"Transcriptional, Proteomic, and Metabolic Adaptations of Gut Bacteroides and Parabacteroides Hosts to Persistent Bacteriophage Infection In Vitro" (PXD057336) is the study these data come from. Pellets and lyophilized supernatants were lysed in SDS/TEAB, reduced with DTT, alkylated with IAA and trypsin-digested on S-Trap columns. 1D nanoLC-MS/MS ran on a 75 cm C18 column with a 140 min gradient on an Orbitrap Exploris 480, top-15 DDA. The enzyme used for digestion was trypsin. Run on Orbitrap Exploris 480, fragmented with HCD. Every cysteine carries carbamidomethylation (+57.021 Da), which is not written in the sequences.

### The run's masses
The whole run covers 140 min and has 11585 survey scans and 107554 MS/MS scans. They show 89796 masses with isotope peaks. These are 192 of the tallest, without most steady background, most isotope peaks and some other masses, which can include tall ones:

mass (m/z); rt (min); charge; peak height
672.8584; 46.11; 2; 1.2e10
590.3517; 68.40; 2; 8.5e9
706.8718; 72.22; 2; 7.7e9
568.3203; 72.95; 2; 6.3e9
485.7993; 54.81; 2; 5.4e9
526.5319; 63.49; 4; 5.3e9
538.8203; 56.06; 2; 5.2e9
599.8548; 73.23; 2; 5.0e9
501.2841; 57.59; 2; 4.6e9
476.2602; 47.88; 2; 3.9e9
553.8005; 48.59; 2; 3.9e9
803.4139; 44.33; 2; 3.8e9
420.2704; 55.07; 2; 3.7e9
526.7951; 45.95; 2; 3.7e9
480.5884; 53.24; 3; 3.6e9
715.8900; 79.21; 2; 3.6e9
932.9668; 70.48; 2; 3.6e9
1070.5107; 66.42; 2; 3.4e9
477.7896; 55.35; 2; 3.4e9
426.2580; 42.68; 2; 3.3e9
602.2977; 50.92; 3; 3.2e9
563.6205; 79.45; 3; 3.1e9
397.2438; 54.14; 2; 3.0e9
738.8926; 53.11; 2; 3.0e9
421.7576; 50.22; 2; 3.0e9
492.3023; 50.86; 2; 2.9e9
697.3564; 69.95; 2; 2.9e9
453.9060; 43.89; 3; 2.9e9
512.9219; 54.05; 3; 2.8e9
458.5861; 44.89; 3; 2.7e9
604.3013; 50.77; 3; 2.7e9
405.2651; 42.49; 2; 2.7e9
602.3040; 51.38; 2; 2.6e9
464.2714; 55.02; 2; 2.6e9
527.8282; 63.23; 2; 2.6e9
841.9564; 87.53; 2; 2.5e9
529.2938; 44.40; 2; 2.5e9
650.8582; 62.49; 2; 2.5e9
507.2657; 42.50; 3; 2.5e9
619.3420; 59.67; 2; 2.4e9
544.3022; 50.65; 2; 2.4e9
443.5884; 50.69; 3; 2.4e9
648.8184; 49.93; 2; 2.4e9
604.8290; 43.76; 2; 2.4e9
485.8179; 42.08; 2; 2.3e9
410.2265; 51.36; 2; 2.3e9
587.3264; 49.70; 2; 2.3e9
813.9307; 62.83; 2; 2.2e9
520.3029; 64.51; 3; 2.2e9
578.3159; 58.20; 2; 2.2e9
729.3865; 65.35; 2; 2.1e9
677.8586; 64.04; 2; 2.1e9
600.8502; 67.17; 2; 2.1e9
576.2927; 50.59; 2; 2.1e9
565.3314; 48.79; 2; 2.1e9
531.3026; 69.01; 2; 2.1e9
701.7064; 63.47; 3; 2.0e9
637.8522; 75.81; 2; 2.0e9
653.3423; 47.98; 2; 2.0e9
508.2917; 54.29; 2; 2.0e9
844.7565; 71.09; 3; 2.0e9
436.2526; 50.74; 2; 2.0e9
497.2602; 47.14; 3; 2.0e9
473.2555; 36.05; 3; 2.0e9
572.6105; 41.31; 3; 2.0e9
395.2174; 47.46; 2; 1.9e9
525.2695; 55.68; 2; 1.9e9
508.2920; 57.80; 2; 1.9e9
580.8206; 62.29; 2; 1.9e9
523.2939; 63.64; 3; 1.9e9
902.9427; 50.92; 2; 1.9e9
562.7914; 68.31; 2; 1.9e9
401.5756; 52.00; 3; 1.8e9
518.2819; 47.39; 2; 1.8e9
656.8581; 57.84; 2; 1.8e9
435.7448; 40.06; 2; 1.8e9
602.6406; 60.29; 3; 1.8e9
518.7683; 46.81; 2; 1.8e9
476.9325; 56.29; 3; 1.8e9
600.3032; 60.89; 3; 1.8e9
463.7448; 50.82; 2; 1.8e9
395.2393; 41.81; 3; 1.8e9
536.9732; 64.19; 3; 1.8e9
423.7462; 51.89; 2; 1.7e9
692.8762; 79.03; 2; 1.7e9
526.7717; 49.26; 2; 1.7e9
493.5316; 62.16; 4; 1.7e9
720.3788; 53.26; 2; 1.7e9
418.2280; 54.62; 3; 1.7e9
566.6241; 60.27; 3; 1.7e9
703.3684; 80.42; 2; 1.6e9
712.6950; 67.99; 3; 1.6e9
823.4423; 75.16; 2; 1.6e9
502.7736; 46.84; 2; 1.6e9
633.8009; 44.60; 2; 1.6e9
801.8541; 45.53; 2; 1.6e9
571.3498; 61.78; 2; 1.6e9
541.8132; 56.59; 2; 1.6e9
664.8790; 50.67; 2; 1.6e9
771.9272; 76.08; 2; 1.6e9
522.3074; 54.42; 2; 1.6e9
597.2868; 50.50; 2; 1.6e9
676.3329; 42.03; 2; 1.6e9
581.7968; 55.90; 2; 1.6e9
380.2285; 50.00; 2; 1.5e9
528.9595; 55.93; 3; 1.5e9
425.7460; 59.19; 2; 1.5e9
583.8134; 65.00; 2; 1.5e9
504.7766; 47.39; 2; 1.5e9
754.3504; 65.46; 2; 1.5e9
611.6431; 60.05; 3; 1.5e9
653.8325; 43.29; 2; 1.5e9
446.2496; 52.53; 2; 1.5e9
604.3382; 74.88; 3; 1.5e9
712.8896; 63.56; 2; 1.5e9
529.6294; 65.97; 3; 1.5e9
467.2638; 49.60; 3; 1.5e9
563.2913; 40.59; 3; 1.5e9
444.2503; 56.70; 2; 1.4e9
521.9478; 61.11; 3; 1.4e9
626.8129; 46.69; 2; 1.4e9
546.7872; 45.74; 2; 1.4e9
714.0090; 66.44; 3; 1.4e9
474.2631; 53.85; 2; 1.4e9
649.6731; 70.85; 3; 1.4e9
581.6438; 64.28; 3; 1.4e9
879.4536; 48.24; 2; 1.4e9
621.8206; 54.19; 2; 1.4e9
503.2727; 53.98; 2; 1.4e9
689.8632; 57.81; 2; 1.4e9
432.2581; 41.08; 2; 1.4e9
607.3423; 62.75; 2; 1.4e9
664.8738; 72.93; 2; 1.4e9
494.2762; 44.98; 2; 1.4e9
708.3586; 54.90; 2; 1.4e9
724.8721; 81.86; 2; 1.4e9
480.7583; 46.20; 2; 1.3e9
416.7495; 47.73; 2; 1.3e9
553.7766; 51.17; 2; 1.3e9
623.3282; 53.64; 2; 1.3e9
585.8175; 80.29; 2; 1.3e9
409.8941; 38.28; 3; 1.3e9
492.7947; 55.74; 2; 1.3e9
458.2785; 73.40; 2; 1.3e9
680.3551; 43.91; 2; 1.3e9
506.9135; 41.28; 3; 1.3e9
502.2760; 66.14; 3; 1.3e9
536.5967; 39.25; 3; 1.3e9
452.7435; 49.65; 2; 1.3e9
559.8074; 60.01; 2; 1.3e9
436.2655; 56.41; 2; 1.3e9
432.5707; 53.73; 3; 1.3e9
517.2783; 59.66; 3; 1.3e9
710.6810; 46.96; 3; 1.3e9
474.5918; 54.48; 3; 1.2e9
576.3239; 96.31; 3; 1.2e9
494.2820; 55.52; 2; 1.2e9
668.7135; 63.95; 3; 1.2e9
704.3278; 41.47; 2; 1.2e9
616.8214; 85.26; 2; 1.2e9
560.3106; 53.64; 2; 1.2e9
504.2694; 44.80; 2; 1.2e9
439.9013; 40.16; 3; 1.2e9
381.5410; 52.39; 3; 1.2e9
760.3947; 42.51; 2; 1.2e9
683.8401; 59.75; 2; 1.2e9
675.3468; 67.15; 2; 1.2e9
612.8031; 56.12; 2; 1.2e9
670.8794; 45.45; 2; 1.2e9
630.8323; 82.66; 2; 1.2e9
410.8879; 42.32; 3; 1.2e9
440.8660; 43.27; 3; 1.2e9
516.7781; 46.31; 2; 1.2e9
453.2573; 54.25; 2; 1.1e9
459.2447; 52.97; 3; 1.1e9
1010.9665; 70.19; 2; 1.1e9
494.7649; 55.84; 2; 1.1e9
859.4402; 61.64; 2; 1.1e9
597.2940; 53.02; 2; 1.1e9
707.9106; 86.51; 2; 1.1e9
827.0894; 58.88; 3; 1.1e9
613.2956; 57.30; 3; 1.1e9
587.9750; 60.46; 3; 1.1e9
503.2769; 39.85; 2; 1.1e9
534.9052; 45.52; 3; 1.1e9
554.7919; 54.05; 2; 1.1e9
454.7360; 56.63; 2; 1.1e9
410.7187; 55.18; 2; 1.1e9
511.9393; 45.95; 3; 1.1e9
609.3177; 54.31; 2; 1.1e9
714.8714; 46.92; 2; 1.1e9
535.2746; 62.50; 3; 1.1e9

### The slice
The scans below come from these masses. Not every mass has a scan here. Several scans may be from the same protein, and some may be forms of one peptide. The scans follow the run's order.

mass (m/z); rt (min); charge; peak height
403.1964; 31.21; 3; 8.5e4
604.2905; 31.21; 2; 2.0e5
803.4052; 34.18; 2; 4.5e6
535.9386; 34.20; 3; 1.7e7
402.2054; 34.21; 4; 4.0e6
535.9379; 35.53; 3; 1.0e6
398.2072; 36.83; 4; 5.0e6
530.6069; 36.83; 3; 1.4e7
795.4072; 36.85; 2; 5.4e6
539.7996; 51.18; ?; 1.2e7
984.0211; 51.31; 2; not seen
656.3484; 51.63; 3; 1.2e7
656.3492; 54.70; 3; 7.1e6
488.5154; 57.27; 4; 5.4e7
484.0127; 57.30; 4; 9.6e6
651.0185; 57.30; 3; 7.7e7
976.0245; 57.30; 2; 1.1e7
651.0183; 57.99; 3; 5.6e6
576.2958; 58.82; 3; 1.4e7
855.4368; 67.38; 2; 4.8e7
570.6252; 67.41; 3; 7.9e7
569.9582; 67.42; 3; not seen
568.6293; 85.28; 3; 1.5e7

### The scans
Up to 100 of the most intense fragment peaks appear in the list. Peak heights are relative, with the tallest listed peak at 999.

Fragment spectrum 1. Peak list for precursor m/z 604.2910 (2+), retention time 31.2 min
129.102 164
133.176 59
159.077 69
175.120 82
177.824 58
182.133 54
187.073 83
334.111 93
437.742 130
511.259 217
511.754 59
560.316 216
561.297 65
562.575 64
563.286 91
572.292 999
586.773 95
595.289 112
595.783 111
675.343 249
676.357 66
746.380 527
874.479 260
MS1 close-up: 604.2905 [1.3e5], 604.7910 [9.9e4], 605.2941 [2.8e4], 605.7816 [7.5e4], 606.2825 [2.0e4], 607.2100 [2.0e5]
Ranked matches: {"DAM(+15.99)KADGTINR": "99%"}
Fragment annotation:
- 159.077: a2
- 175.120: y1
- 187.073: b2
- 334.111: b3
- 437.742: y8^2+
- 511.259: y9^2+
- 560.316: y5
- 572.292: prec-64^2+
- 595.289: prec-18^2+
- 595.783: prec-17^2+
- 675.343: y6
- 746.380: y7
- 874.479: y8

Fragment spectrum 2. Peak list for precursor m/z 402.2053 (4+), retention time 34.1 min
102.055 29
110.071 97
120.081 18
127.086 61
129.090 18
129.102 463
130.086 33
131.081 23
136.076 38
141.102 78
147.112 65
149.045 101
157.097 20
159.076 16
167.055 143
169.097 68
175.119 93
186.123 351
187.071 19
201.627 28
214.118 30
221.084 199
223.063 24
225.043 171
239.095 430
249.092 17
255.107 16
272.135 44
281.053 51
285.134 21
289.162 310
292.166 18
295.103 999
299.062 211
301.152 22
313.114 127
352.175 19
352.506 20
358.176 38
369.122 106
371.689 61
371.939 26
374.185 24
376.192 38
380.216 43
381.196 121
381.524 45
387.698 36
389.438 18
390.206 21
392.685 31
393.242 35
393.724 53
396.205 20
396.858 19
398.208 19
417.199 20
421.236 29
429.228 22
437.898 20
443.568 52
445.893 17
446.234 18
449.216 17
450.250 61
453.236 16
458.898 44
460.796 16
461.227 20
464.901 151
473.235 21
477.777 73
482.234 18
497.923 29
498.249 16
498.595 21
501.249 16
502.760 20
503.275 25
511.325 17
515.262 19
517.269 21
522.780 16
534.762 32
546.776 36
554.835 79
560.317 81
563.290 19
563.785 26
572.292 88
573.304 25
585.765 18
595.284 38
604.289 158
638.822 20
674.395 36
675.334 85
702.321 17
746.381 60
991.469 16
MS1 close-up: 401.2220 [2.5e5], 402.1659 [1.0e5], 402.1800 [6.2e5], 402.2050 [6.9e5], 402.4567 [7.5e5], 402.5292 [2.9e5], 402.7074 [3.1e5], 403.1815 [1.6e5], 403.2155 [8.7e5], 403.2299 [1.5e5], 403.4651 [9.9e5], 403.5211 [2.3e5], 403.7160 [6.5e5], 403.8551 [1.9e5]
Against scan 1, this peptide measures about 398.22 Da heavier. The peaks in common include scan 1's y1, y5 and y7.
Ranked matches: {"NVGKDAM(+15.99)KADGTINR": "99%"}
Fragment annotation:
- 175.119: y1
- 186.123: a2
- 201.627: y3^2+
- 214.118: b2
- 272.135: y2-17
- 289.162: y2
- 301.152: internal GKD
- 429.228: y8-17^2+
- 445.893: y12^3+
- 464.901: y13^3+
- 497.923: y14^3+
- 546.776: y10^2+
- 560.317: y5
- 572.292: y11-64^2+
- 595.284: y11-18^2+
- 604.289: y11^2+
- 746.381: y7

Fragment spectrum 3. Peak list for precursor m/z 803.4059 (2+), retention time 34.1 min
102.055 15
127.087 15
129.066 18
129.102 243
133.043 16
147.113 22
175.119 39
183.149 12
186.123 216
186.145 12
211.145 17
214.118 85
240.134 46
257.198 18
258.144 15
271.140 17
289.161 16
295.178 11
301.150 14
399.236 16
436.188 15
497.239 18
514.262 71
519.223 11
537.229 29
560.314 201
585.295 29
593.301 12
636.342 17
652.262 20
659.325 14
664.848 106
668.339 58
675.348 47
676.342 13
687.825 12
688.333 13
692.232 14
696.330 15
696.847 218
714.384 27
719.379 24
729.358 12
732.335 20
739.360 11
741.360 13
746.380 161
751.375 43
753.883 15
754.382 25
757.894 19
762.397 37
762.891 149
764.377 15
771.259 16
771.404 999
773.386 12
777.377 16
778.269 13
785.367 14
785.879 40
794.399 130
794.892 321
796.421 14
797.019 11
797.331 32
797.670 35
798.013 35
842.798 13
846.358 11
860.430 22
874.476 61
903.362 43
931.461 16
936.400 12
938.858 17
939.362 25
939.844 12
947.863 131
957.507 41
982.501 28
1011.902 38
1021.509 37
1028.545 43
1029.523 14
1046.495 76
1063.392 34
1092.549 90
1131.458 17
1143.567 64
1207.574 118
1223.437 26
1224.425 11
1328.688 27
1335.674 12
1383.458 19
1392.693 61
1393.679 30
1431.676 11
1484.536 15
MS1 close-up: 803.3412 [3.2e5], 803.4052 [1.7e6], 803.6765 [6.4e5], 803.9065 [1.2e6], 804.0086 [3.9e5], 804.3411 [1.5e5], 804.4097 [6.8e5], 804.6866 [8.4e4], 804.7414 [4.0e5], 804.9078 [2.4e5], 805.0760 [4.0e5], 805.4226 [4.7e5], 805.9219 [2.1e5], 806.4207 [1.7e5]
Same neutral mass as scan 2, in a different charge state and at about the same time. The peaks in common include scan 2's b2, y1, y2, y5 and y7.
Ranked matches: {"NVGKDAM(+15.99)KADGTINR": "99%"}
Fragment annotation:
- 175.119: y1
- 186.123: a2
- 214.118: b2
- 271.140: b3
- 289.161: y2
- 301.150: internal GKD
- 399.236: b4
- 497.239: b5-17
- 514.262: b5
- 560.314: y5
- 585.295: b6
- 636.342: y12-64^2+
- 659.325: b13^2+
- 664.848: y13-64^2+
- 668.339: y12^2+
- 675.348: y6
- 688.333: y13-17^2+
- 696.847: y13^2+
- 729.358: y7-17
- 732.335: b7
- 746.380: y7
- 771.404: prec-64^2+
- 794.399: prec-18^2+
- 794.892: prec-17^2+
- 860.430: b8
- 874.476: y8
- 931.461: b9
- 957.507: y9-64
- 982.501: b10-64
- 1021.509: y9
- 1028.545: y10-64
- 1046.495: b10
- 1092.549: y10
- 1207.574: y11
- 1328.688: y13-64
- 1335.674: y12
- 1392.693: y13
- 1431.676: b14
Another precursor seems to contribute: AGEKKPLEATCCCGGHDTCEK/3 at m/z 803.34, with b2 129.066, y1 147.113, y3 436.188, y5 652.262, y8 903.362, y9 1063.392, y11 1383.458

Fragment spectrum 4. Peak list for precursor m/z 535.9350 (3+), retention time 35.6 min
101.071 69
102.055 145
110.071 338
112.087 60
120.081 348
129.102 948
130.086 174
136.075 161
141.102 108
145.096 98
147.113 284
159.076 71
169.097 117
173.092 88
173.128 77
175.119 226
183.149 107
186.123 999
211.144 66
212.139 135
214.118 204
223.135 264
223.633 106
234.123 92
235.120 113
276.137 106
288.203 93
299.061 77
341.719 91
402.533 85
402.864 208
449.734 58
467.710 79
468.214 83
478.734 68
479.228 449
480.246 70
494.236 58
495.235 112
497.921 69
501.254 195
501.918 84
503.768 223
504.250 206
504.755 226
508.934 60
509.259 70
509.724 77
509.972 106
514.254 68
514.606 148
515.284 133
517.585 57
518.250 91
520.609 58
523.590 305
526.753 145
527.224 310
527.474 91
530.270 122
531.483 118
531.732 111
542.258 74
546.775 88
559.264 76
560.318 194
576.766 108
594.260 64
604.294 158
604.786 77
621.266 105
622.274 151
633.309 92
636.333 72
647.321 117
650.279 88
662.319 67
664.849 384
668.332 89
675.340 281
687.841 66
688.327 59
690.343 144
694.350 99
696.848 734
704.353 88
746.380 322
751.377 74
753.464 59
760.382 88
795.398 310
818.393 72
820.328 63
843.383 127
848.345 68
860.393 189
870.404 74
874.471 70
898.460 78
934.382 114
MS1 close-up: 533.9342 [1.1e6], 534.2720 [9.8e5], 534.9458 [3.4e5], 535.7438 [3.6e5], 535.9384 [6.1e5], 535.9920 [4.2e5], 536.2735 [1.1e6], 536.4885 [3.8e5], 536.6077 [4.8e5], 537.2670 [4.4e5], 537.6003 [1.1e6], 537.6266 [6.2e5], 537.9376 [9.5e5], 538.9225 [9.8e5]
Same neutral mass as scan 2, in a different charge state, but 2 min later. The peaks in common include scan 2's b2, y1, y5, y7, y10^2+, y11^2+ and y14^3+.
Ranked matches: {"NVGKDAM(+15.99)KADGTINR": "90%"}
Fragment annotation:
- 112.087: immonium R-17
- 175.119: y1
- 186.123: a2
- 214.118: b2
- 497.921: y14^3+
- 514.254: b5
- 514.606: prec-64^3+
- 546.775: y10^2+
- 560.318: y5
- 604.294: y11^2+
- 636.333: y12-64^2+
- 664.849: y13-64^2+
- 668.332: y12^2+
- 675.340: y6
- 687.841: y13-18^2+
- 688.327: y13-17^2+
- 696.848: y13^2+
- 746.380: y7
- 874.471: y8

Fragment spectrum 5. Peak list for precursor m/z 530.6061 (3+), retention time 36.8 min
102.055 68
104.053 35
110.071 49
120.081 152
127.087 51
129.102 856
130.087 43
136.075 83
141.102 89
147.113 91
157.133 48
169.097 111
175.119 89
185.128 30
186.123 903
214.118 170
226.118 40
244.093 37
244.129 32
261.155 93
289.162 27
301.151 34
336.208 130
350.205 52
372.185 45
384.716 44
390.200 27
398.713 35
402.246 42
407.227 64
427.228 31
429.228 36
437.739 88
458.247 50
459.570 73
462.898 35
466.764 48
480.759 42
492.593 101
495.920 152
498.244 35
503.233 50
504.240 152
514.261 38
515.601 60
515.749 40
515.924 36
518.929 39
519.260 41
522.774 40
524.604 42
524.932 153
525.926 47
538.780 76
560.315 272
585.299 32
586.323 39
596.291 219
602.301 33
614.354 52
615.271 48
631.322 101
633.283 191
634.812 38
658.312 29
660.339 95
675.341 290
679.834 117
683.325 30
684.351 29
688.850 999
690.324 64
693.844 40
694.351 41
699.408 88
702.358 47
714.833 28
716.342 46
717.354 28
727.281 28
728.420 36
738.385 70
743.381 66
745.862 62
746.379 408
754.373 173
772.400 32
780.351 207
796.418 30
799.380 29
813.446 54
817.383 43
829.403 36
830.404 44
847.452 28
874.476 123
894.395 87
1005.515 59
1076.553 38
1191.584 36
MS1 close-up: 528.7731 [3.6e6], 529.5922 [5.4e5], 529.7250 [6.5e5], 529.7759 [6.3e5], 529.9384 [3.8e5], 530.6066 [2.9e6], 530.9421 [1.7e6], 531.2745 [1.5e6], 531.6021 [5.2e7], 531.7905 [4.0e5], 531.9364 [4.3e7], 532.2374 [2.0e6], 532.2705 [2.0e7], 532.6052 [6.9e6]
Against scan 4, the neutral mass is about 15.99 Da lighter. Recurring here: that scan's b2, b5, y1, y5, y6, y7 and y8. Moved by the same mass, divided by the ion's charge: that scan's y10^2+ to 538.780, y11^2+ to 596.291, y12^2+ to 660.339, y13^2+ to 688.850, y14^3+ to 492.593.
Ranked matches: {"NVGKDAMKADGTINR": "99%"}
Fragment annotation:
- 104.053: immonium M
- 175.119: y1
- 186.123: a2
- 214.118: b2
- 244.093: internal ADG
- 244.129: internal KD
- 289.162: y2
- 301.151: internal GKD
- 372.185: internal GKDA
- 402.246: y3
- 429.228: y8-17^2+
- 437.739: y8^2+
- 459.570: y13^3+
- 492.593: y14^3+
- 514.261: b5
- 515.749: b10^2+
- 524.604: prec-18^3+
- 524.932: prec-17^3+
- 538.780: y10^2+
- 560.315: y5
- 585.299: b6
- 596.291: y11^2+
- 658.312: y6-17
- 660.339: y12^2+
- 675.341: y6
- 688.850: y13^2+
- 716.342: b7
- 738.385: y14^2+
- 746.379: y7
- 874.476: y8
- 1005.515: y9
- 1076.553: y10
- 1191.584: y11

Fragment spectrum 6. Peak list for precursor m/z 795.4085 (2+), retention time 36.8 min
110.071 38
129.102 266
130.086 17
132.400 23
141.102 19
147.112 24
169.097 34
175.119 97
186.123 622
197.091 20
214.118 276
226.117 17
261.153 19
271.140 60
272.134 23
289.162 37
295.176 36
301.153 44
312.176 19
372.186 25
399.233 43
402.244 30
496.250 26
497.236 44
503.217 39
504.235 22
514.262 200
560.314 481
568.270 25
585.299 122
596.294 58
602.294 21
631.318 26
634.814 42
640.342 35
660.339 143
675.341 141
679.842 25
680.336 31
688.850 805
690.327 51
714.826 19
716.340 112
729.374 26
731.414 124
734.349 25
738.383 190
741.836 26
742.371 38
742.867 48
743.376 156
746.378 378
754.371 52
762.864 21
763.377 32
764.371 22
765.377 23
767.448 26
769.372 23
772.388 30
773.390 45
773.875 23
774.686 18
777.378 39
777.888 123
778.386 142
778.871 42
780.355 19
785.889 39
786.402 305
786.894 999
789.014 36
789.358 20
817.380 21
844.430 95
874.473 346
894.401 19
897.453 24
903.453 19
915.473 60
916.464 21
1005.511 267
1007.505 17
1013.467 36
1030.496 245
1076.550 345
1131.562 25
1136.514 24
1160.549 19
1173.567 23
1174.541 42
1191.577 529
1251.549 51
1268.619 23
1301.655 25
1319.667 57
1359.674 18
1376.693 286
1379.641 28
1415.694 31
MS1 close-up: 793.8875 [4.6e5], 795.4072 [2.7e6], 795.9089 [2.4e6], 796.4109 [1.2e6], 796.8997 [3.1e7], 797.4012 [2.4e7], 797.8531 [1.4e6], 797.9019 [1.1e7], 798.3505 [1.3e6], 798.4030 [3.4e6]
Same neutral mass as scan 5, in a different charge state and at about the same time. Recurring here: scan 5's y8, y9, y10, y11, y11^2+, y12^2+, y13^2+ and y14^2+.
Ranked matches: {"NVGKDAMKADGTINR": "99%"}
Fragment annotation:
- 175.119: y1
- 186.123: a2
- 197.091: b2-17
- 214.118: b2
- 271.140: b3
- 272.134: y2-17
- 289.162: y2
- 372.186: internal GKDA
- 399.233: b4
- 402.244: y3
- 496.250: b5-18
- 497.236: b5-17
- 514.262: b5
- 560.314: y5
- 568.270: b6-17
- 585.299: b6
- 596.294: y11^2+
- 660.339: y12^2+
- 675.341: y6
- 679.842: y13-18^2+
- 680.336: y13-17^2+
- 688.850: y13^2+
- 716.340: b7
- 729.374: y14-18^2+
- 738.383: y14^2+
- 746.378: y7
- 786.402: prec-18^2+
- 786.894: prec-17^2+
- 844.430: b8
- 874.473: y8
- 897.453: b9-18
- 915.473: b9
- 1005.511: y9
- 1013.467: b10-17
- 1030.496: b10
- 1076.550: y10
- 1173.567: y11-18
- 1174.541: y11-17
- 1191.577: y11
- 1301.655: b13
- 1319.667: y12
- 1359.674: y13-17
- 1376.693: y13
- 1415.694: b14

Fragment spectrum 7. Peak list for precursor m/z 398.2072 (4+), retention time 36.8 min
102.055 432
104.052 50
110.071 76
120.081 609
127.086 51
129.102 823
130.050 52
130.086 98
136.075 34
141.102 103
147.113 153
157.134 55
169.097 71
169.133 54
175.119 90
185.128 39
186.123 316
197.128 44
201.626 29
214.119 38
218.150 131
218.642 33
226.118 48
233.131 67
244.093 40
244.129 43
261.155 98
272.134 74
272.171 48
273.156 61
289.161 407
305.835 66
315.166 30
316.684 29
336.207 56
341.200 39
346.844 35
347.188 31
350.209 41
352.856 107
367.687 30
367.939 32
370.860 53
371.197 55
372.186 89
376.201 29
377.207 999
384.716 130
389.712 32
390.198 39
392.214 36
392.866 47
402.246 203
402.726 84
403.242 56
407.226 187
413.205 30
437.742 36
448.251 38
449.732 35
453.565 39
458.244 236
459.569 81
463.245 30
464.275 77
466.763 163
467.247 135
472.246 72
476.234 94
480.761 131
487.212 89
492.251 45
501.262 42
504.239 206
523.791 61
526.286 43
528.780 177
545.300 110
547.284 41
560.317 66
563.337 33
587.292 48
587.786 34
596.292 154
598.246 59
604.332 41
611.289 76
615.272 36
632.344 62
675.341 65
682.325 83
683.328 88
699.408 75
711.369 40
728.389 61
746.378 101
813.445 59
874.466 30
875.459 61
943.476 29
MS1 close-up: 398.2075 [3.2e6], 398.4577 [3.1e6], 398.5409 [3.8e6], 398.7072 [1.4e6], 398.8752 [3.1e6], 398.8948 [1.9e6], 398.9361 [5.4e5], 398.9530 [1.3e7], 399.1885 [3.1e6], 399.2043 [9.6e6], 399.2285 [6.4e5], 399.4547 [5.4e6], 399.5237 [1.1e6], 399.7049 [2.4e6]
The same neutral mass as scan 6, at another charge and at about the same time. The peaks in common include that scan's y1, y2, y3, y5, y6, y7, y8 and y11^2+.
Ranked matches: {"NVGKDAMKADGTINR": "99%"}
Fragment annotation:
- 104.052: immonium M
- 175.119: y1
- 186.123: a2
- 201.626: y3^2+
- 214.119: b2
- 244.093: internal ADG
- 272.134: y2-17
- 289.161: y2
- 315.166: internal KDA
- 372.186: internal GKDA
- 402.246: y3
- 437.742: y8^2+
- 458.244: b9^2+
- 459.569: y13^3+
- 560.317: y5
- 587.292: y11-18^2+
- 596.292: y11^2+
- 675.341: y6
- 746.378: y7
- 874.466: y8
Another precursor seems to contribute: RHGLVSPSSVR/3 at m/z 398.89, with y4 448.251, b4 464.275, y5 545.300, b5 563.337

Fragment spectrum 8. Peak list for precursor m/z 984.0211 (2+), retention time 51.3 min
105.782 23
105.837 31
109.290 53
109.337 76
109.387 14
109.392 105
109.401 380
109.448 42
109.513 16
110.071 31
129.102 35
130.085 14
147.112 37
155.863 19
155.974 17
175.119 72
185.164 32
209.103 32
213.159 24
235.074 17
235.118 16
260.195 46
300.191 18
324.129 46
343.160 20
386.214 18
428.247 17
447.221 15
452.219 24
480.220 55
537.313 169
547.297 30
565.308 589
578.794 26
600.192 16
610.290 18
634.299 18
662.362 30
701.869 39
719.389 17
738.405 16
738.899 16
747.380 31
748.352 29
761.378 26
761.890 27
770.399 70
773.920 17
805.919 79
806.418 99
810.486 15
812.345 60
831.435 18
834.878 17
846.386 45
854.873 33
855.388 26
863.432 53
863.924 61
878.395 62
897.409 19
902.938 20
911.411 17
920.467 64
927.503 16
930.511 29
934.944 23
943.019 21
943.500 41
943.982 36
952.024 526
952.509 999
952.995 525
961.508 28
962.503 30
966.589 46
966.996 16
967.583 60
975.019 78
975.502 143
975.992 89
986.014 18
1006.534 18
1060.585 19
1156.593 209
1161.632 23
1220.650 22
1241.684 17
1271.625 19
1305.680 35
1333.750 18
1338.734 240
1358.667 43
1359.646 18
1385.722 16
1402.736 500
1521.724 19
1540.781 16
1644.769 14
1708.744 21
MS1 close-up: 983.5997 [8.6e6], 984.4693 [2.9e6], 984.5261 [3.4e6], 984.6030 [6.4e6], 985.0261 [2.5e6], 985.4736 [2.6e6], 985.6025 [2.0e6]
Ranked matches: {"LKDAHPGSTVTILTM(+15.99)GPGR": "99%"}
Fragment annotation:
- 110.071: immonium H
- 175.119: y1
- 324.129: internal DAH
- 343.160: internal PGST
- 386.214: y4
- 428.247: b4
- 537.313: a5
- 547.297: b5-18
- 565.308: b5
- 634.299: y6
- 662.362: b6
- 701.869: y14^2+
- 719.389: b7
- 738.405: y15-64^2+
- 747.380: y7
- 761.890: y15-17^2+
- 770.399: y15^2+
- 773.920: y16-64^2+
- 805.919: y16^2+
- 806.418: b8
- 831.435: y17-64^2+
- 863.432: y17^2+
- 943.500: y9-18
- 952.024: prec-64^2+
- 961.508: y9
- 975.019: prec-18^2+
- 975.502: prec-17^2+
- 1006.534: b10
- 1060.585: y10
- 1161.632: y11
- 1220.650: b12
- 1241.684: y13-64
- 1305.680: y13
- 1333.750: b13
- 1338.734: y14-64
- 1385.722: y14-17
- 1402.736: y14

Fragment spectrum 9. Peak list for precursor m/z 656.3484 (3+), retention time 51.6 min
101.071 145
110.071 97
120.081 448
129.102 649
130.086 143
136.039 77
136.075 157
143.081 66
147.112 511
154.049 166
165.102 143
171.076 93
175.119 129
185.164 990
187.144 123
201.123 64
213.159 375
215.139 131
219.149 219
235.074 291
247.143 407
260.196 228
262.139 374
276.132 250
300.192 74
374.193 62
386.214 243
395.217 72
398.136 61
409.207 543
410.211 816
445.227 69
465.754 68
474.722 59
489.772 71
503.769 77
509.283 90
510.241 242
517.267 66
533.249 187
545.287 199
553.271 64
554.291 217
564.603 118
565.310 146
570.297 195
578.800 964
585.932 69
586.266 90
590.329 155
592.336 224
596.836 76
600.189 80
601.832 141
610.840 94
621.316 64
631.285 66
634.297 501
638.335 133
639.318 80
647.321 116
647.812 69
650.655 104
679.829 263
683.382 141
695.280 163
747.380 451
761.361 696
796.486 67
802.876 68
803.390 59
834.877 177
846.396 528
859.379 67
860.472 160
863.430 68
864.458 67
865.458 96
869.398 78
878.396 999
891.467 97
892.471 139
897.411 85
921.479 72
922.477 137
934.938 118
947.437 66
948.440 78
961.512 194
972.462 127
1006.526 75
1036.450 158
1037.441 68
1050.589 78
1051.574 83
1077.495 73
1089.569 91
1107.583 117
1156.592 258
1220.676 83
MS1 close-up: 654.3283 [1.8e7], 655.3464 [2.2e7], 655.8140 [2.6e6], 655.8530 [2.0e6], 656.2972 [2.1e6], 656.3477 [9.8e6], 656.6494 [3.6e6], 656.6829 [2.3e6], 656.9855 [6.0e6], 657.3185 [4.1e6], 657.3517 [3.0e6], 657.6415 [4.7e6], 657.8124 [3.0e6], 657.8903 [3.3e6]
Same neutral mass as scan 8, at another charge and at about the same time. Shared peaks include that scan's b10, b12, y1, y4, y6, y7, y9 and y17^2+.
Ranked matches: {"LKDAHPGSTVTILTM(+15.99)GPGR": "99%"}
Fragment annotation:
- 110.071: immonium H
- 165.102: y3^2+
- 175.119: y1
- 374.193: y7^2+
- 386.214: y4
- 445.227: b9-18^2+
- 503.769: b10^2+
- 533.249: y5
- 545.287: b11-18^2+
- 554.291: b11^2+
- 565.310: b5
- 570.297: y6-64
- 601.832: b12-18^2+
- 610.840: b12^2+
- 634.297: y6
- 683.382: y7-64
- 747.380: y7
- 860.472: y8
- 863.430: y17^2+
- 961.512: y9
- 1006.526: b10
- 1089.569: b11-18
- 1107.583: b11
- 1220.676: b12

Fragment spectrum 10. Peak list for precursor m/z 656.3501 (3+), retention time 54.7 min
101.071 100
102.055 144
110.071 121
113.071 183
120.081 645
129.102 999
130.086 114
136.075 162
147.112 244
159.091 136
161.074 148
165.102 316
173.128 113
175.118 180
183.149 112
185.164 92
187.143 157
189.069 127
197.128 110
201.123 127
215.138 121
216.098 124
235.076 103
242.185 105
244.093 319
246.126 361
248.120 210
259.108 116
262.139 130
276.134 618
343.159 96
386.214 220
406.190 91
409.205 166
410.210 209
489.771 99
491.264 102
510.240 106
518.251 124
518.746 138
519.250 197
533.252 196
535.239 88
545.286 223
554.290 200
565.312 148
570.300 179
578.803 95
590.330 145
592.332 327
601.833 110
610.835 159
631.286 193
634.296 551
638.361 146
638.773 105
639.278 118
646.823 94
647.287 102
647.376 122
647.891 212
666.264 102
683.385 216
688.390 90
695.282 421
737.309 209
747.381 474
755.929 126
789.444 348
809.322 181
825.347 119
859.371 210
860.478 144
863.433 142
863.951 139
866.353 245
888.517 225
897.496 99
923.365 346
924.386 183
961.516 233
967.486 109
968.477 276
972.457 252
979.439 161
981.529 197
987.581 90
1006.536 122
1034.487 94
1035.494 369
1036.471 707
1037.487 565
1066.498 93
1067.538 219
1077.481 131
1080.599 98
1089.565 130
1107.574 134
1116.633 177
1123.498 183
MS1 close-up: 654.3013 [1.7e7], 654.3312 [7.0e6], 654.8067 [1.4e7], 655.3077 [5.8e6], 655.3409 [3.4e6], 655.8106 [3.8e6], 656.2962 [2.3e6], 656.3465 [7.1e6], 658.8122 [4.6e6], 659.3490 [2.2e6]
The same neutral mass as scan 8, in a different charge state, but 3 min later. Recurring here: that scan's b5, b10, y1, y4, y6, y7, y9 and y17^2+.
Ranked matches: {"LKDAHPGSTVTILTM(+15.99)GPGR": "99%"}
Fragment annotation:
- 110.071: immonium H
- 165.102: y3^2+
- 175.118: y1
- 242.185: b2
- 386.214: y4
- 533.252: y5
- 545.286: b11-18^2+
- 554.290: b11^2+
- 565.312: b5
- 570.300: y6-64
- 601.833: b12-18^2+
- 610.835: b12^2+
- 634.296: y6
- 683.385: y7-64
- 747.381: y7
- 860.478: y8
- 863.433: y17^2+
- 961.516: y9
- 1006.536: b10
- 1089.565: b11-18
- 1107.574: b11

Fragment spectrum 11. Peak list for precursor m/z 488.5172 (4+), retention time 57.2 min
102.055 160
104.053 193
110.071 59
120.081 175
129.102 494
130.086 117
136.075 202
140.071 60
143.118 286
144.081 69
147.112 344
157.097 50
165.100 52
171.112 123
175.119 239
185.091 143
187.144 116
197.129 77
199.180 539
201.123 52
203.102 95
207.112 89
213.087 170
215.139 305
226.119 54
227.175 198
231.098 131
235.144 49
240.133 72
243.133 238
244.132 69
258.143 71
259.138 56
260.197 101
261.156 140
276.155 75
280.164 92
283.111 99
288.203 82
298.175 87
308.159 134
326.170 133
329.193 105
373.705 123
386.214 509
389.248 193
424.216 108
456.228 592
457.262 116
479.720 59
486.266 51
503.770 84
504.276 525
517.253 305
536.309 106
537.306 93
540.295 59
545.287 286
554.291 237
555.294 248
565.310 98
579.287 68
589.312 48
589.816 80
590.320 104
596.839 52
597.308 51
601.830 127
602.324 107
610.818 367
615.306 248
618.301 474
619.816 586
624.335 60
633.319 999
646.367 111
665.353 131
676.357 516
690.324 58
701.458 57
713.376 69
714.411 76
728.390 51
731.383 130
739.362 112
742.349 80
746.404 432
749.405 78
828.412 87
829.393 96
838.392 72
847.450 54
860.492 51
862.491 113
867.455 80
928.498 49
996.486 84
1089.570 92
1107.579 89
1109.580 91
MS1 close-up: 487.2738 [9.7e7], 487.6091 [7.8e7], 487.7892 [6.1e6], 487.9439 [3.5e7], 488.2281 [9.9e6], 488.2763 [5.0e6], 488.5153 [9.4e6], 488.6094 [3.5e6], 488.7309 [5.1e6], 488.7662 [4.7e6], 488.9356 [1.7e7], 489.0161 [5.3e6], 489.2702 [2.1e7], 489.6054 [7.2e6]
Against scan 9, this peptide measures about 15.98 Da lighter. The peaks in common include scan 9's b5, b10^2+, b11, b11^2+, y1, y3^2+ and y4. Shifted by that mass: that scan's y5 to 517.253, y6 to 618.301, y7 to 731.383.
Ranked matches: {"LKDAHPGSTVTILTMGPGR": "99%"}
Fragment annotation:
- 104.053: immonium M
- 110.071: immonium H
- 165.100: y3^2+
- 175.119: y1
- 329.193: y3
- 386.214: y4
- 503.770: b10^2+
- 517.253: y5
- 545.287: b11-18^2+
- 554.291: b11^2+
- 565.310: b5
- 601.830: b12-18^2+
- 602.324: b12-17^2+
- 618.301: y6
- 713.376: y7-18
- 731.383: y7
- 928.498: y9-17
- 1089.570: b11-18
- 1107.579: b11
Another precursor seems to contribute: ILELEKDSIYNK/3 at m/z 488.94, with y1 147.112, b2 227.175, y2 261.156, y3 424.216, y4 537.306, y5 624.335, y6 739.362, y7 867.455, y9 1109.580

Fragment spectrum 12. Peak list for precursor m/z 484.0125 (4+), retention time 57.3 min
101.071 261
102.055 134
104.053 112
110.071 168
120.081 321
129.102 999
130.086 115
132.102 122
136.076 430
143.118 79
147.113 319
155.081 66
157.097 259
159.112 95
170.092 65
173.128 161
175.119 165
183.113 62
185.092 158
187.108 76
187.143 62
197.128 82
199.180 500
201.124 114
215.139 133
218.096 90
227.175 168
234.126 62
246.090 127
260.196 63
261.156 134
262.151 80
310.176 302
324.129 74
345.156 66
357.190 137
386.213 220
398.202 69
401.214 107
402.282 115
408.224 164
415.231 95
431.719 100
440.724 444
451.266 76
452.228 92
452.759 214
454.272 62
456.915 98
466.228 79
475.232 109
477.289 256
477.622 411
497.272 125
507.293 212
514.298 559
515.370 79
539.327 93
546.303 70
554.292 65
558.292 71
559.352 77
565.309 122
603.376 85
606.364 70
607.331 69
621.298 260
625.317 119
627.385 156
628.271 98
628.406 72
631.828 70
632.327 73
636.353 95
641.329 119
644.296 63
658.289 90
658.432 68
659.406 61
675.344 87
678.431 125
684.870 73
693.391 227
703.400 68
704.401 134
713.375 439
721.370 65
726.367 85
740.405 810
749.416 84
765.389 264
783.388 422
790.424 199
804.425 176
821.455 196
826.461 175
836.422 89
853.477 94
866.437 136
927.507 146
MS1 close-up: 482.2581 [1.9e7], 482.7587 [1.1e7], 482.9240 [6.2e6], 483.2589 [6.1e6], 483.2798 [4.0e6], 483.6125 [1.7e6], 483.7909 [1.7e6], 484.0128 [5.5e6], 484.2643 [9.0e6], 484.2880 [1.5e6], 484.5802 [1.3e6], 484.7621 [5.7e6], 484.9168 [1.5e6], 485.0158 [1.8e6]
Ranked matches: {"LKDAHPGSTVTILT(-18.01)MGPGR": "35%"}
Fragment annotation:
- 104.053: immonium M
- 110.071: immonium H
- 175.119: y1
- 357.190: y7^2+
- 386.213: y4
- 554.292: b11^2+
- 565.309: b5
- 684.870: y14^2+
- 713.375: y7
- 826.461: y8
- 927.507: y9

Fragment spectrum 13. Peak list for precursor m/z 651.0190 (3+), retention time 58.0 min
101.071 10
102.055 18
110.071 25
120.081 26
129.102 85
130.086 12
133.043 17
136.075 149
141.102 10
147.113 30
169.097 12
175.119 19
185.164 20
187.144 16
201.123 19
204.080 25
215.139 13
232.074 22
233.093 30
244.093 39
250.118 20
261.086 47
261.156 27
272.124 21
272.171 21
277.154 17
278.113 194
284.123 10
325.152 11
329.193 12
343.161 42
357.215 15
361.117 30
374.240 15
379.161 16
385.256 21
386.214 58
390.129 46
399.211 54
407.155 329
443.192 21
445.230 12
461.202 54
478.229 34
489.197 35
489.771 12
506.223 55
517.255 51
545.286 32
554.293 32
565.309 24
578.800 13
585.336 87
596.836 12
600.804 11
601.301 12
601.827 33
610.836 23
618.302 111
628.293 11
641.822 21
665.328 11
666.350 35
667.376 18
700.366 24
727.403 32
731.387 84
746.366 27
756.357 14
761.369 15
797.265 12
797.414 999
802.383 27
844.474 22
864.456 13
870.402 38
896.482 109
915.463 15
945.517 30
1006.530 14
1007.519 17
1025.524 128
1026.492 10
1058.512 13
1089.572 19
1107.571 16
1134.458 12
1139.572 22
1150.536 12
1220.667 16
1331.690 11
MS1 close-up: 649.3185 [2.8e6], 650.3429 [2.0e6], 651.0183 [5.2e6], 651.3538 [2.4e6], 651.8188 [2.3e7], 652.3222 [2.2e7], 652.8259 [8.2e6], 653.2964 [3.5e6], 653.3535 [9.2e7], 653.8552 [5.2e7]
The same neutral mass as scan 11, at another charge. Recurring here: that scan's b11, b11^2+, y1, y3, y4, y5, y6 and y7.
Ranked matches: {"LKDAHPGSTVTILTMGPGR": "99%"}
Fragment annotation:
- 110.071: immonium H
- 175.119: y1
- 329.193: y3
- 357.215: b3
- 386.214: y4
- 445.230: b9-18^2+
- 517.255: y5
- 545.286: b11-18^2+
- 554.293: b11^2+
- 565.309: b5
- 601.827: b12-18^2+
- 610.836: b12^2+
- 618.302: y6
- 667.376: b13^2+
- 731.387: y7
- 844.474: y8
- 945.517: y9
- 1006.530: b10
- 1089.572: b11-18
- 1107.571: b11
- 1220.667: b12
Another precursor seems to contribute: YNEVPDAELPR/2 at m/z 651.82, with y2 272.171, b2 278.113, y3 385.256, b3 407.155, b4 506.223, y5 585.336, y6 700.366, y7 797.414, y8 896.482, y9 1025.524, y10 1139.572

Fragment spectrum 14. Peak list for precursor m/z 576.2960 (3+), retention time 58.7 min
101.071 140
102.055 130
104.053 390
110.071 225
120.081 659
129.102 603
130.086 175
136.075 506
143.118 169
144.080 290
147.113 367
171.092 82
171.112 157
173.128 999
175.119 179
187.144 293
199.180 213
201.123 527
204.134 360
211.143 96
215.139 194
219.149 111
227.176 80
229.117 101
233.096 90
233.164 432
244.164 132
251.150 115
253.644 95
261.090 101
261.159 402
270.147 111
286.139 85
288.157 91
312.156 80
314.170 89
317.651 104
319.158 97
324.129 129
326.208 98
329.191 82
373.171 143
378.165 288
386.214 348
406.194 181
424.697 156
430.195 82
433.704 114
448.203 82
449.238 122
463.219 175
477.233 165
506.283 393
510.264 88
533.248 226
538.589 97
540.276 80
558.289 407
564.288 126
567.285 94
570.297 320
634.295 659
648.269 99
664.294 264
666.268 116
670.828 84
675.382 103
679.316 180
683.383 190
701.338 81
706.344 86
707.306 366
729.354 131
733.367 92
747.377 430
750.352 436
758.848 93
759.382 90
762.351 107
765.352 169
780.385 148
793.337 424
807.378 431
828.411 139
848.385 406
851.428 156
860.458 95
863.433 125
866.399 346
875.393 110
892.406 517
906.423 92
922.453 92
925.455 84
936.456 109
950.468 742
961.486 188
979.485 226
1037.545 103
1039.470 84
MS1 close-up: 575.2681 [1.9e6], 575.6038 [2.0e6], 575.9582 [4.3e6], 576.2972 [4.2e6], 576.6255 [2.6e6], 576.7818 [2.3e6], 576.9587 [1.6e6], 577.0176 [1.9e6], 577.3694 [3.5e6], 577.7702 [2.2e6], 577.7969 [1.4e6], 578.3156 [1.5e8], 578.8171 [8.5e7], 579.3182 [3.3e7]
Ranked matches: {"DAHPGSTVTILTM(+15.99)GPGR isolated at M+1": "99%"}
Fragment annotation:
- 104.053: immonium M
- 110.071: immonium H
- 175.119: y1
- 288.157: internal STV
- 317.651: y6^2+
- 324.129: b3
- 329.191: y3
- 386.214: y4
- 424.697: b9-18^2+
- 433.704: b9^2+
- 533.248: y5
- 570.297: y6-64
- 634.295: y6
- 648.269: b7-18
- 670.828: b13^2+
- 683.383: y7-64
- 747.377: y7
- 765.352: b8
- 848.385: b9-18
- 860.458: y8
- 863.433: prec^2+
- 866.399: b9
- 961.486: b10-18
- 979.485: b10

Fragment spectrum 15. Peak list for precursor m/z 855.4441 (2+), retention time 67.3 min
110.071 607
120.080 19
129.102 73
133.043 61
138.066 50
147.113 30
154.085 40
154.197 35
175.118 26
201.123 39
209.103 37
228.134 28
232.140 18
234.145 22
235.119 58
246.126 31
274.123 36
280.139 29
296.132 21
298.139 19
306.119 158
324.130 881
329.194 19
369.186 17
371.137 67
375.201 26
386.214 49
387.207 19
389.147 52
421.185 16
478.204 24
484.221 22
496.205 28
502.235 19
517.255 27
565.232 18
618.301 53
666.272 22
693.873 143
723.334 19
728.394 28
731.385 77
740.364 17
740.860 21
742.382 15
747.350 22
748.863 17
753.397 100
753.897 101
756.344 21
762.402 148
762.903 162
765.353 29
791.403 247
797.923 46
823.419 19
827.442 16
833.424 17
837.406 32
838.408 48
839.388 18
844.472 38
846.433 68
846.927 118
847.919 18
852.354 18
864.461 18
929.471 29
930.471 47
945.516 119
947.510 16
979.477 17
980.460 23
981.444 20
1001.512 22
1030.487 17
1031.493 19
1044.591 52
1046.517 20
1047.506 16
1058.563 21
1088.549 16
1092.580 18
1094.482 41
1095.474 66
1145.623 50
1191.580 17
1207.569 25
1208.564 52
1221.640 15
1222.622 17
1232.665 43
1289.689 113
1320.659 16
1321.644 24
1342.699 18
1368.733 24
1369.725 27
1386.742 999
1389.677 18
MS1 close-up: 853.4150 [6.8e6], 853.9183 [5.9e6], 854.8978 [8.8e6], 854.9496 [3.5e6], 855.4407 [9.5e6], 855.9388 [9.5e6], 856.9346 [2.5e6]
Relative to scan 13, this peptide measures about 241.16 Da lighter. Recurring here: that scan's y1, y3, y4, y5, y6, y7, y8 and y9. Shifted by that mass: that scan's b10 to 765.353 (b8 here).
Ranked matches: {"DAHPGSTVTILTMGPGR": "90%"}
Fragment annotation:
- 110.071: immonium H
- 175.118: y1
- 201.123: internal TV
- 209.103: internal AH
- 232.140: y2
- 235.119: internal HP
- 296.132: a3
- 306.119: b3-18
- 324.130: b3
- 329.194: y3
- 369.186: y4-17
- 386.214: y4
- 421.185: b4
- 478.204: b5
- 517.255: y5
- 565.232: b6
- 618.301: y6
- 693.873: y14^2+
- 731.385: y7
- 747.350: b8-18
- 753.397: y15-18^2+
- 753.897: y15-17^2+
- 762.402: y15^2+
- 762.903: y15^2+ 13C
- 765.353: b8
- 797.923: y16^2+
- 827.442: y8-17
- 844.472: y8
- 846.433: prec-18^2+
- 846.927: prec-17^2+
- 945.516: y9
- 979.477: b10
- 1044.591: y10
- 1145.623: y11
- 1232.665: y12
- 1289.689: y13
- 1368.733: y14-18
- 1369.725: y14-17
- 1386.742: y14
Another precursor seems to contribute: EVCLLNQENIM(+15.99)DSK/2 at m/z 854.90, with y1 147.113, y2 234.145, b3 389.147, y4 496.205, b4 502.235, y6 723.334, y9 1094.482

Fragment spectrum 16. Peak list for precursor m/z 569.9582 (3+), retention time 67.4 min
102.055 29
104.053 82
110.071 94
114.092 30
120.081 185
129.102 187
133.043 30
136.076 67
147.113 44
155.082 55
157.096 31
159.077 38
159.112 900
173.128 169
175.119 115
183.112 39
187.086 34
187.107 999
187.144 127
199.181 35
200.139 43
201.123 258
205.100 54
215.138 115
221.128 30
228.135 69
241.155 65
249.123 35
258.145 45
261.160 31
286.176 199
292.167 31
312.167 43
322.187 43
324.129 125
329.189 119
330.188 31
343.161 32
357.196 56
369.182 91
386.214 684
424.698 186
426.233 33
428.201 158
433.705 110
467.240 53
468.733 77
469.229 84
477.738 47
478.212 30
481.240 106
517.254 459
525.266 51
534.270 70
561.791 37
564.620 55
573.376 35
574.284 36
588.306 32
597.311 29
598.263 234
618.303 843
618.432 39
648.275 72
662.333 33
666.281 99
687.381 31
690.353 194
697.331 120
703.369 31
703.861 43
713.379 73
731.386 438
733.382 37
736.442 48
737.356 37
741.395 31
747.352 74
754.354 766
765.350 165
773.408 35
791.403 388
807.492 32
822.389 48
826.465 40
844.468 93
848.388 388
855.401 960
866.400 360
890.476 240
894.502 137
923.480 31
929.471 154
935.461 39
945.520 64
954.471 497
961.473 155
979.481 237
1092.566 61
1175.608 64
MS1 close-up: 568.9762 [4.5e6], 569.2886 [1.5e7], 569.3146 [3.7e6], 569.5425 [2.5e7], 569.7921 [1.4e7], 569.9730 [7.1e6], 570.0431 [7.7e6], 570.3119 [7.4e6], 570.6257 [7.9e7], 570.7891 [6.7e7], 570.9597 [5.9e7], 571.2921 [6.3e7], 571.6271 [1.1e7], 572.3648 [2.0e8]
Ranked matches: no reliable match

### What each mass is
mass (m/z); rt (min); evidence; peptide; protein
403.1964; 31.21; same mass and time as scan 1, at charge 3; DAM(+15.99)KADGTINR; Protein FixA (A0A415AL61)
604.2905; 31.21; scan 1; DAM(+15.99)KADGTINR; Protein FixA (A0A415AL61)
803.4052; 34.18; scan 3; NVGKDAM(+15.99)KADGTINR; Protein FixA (A0A415AL61)
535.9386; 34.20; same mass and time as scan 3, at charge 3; NVGKDAM(+15.99)KADGTINR; Protein FixA (A0A415AL61)
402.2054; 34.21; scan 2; NVGKDAM(+15.99)KADGTINR; Protein FixA (A0A415AL61)
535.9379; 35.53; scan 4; NVGKDAM(+15.99)KADGTINR; Protein FixA (A0A415AL61)
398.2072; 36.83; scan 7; NVGKDAMKADGTINR; Protein FixA (A0A415AL61)
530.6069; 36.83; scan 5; NVGKDAMKADGTINR; Protein FixA (A0A415AL61)
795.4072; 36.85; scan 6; NVGKDAMKADGTINR; Protein FixA (A0A415AL61)
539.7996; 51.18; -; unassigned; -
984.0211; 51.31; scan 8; LKDAHPGSTVTILTM(+15.99)GPGR; Protein FixA (A0A415AL61)
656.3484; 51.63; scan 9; LKDAHPGSTVTILTM(+15.99)GPGR; Protein FixA (A0A415AL61)
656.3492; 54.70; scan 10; LKDAHPGSTVTILTM(+15.99)GPGR; Protein FixA (A0A415AL61)
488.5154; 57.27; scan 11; LKDAHPGSTVTILTMGPGR; Protein FixA (A0A415AL61)
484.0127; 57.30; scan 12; LKDAHPGSTVTILT(-18.01)MGPGR (only a guess); Protein FixA (A0A415AL61), if the peptide is right
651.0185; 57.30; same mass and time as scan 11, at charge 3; LKDAHPGSTVTILTMGPGR; Protein FixA (A0A415AL61)
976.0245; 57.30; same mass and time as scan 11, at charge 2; LKDAHPGSTVTILTMGPGR; Protein FixA (A0A415AL61)
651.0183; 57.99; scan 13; LKDAHPGSTVTILTMGPGR; Protein FixA (A0A415AL61)
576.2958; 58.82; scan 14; DAHPGSTVTILTM(+15.99)GPGR isolated at M+1; Protein FixA (A0A415AL61)
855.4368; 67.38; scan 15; DAHPGSTVTILTMGPGR; Protein FixA (A0A415AL61)
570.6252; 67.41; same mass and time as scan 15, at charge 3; DAHPGSTVTILTMGPGR; Protein FixA (A0A415AL61)
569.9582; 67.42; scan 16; unassigned; -
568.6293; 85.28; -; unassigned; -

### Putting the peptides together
- Scans 1, 2, 3, 4, 5, 6, 7, 8, 9, 10, 11, 13, 14 and 15: 4 peptides of Protein FixA (DWX27_14175, A0A415AL61, Bacteroides intestinalis). These scans cover residues 17-31 and 52-70 of its 297 residues. Scan 12 may belong here too.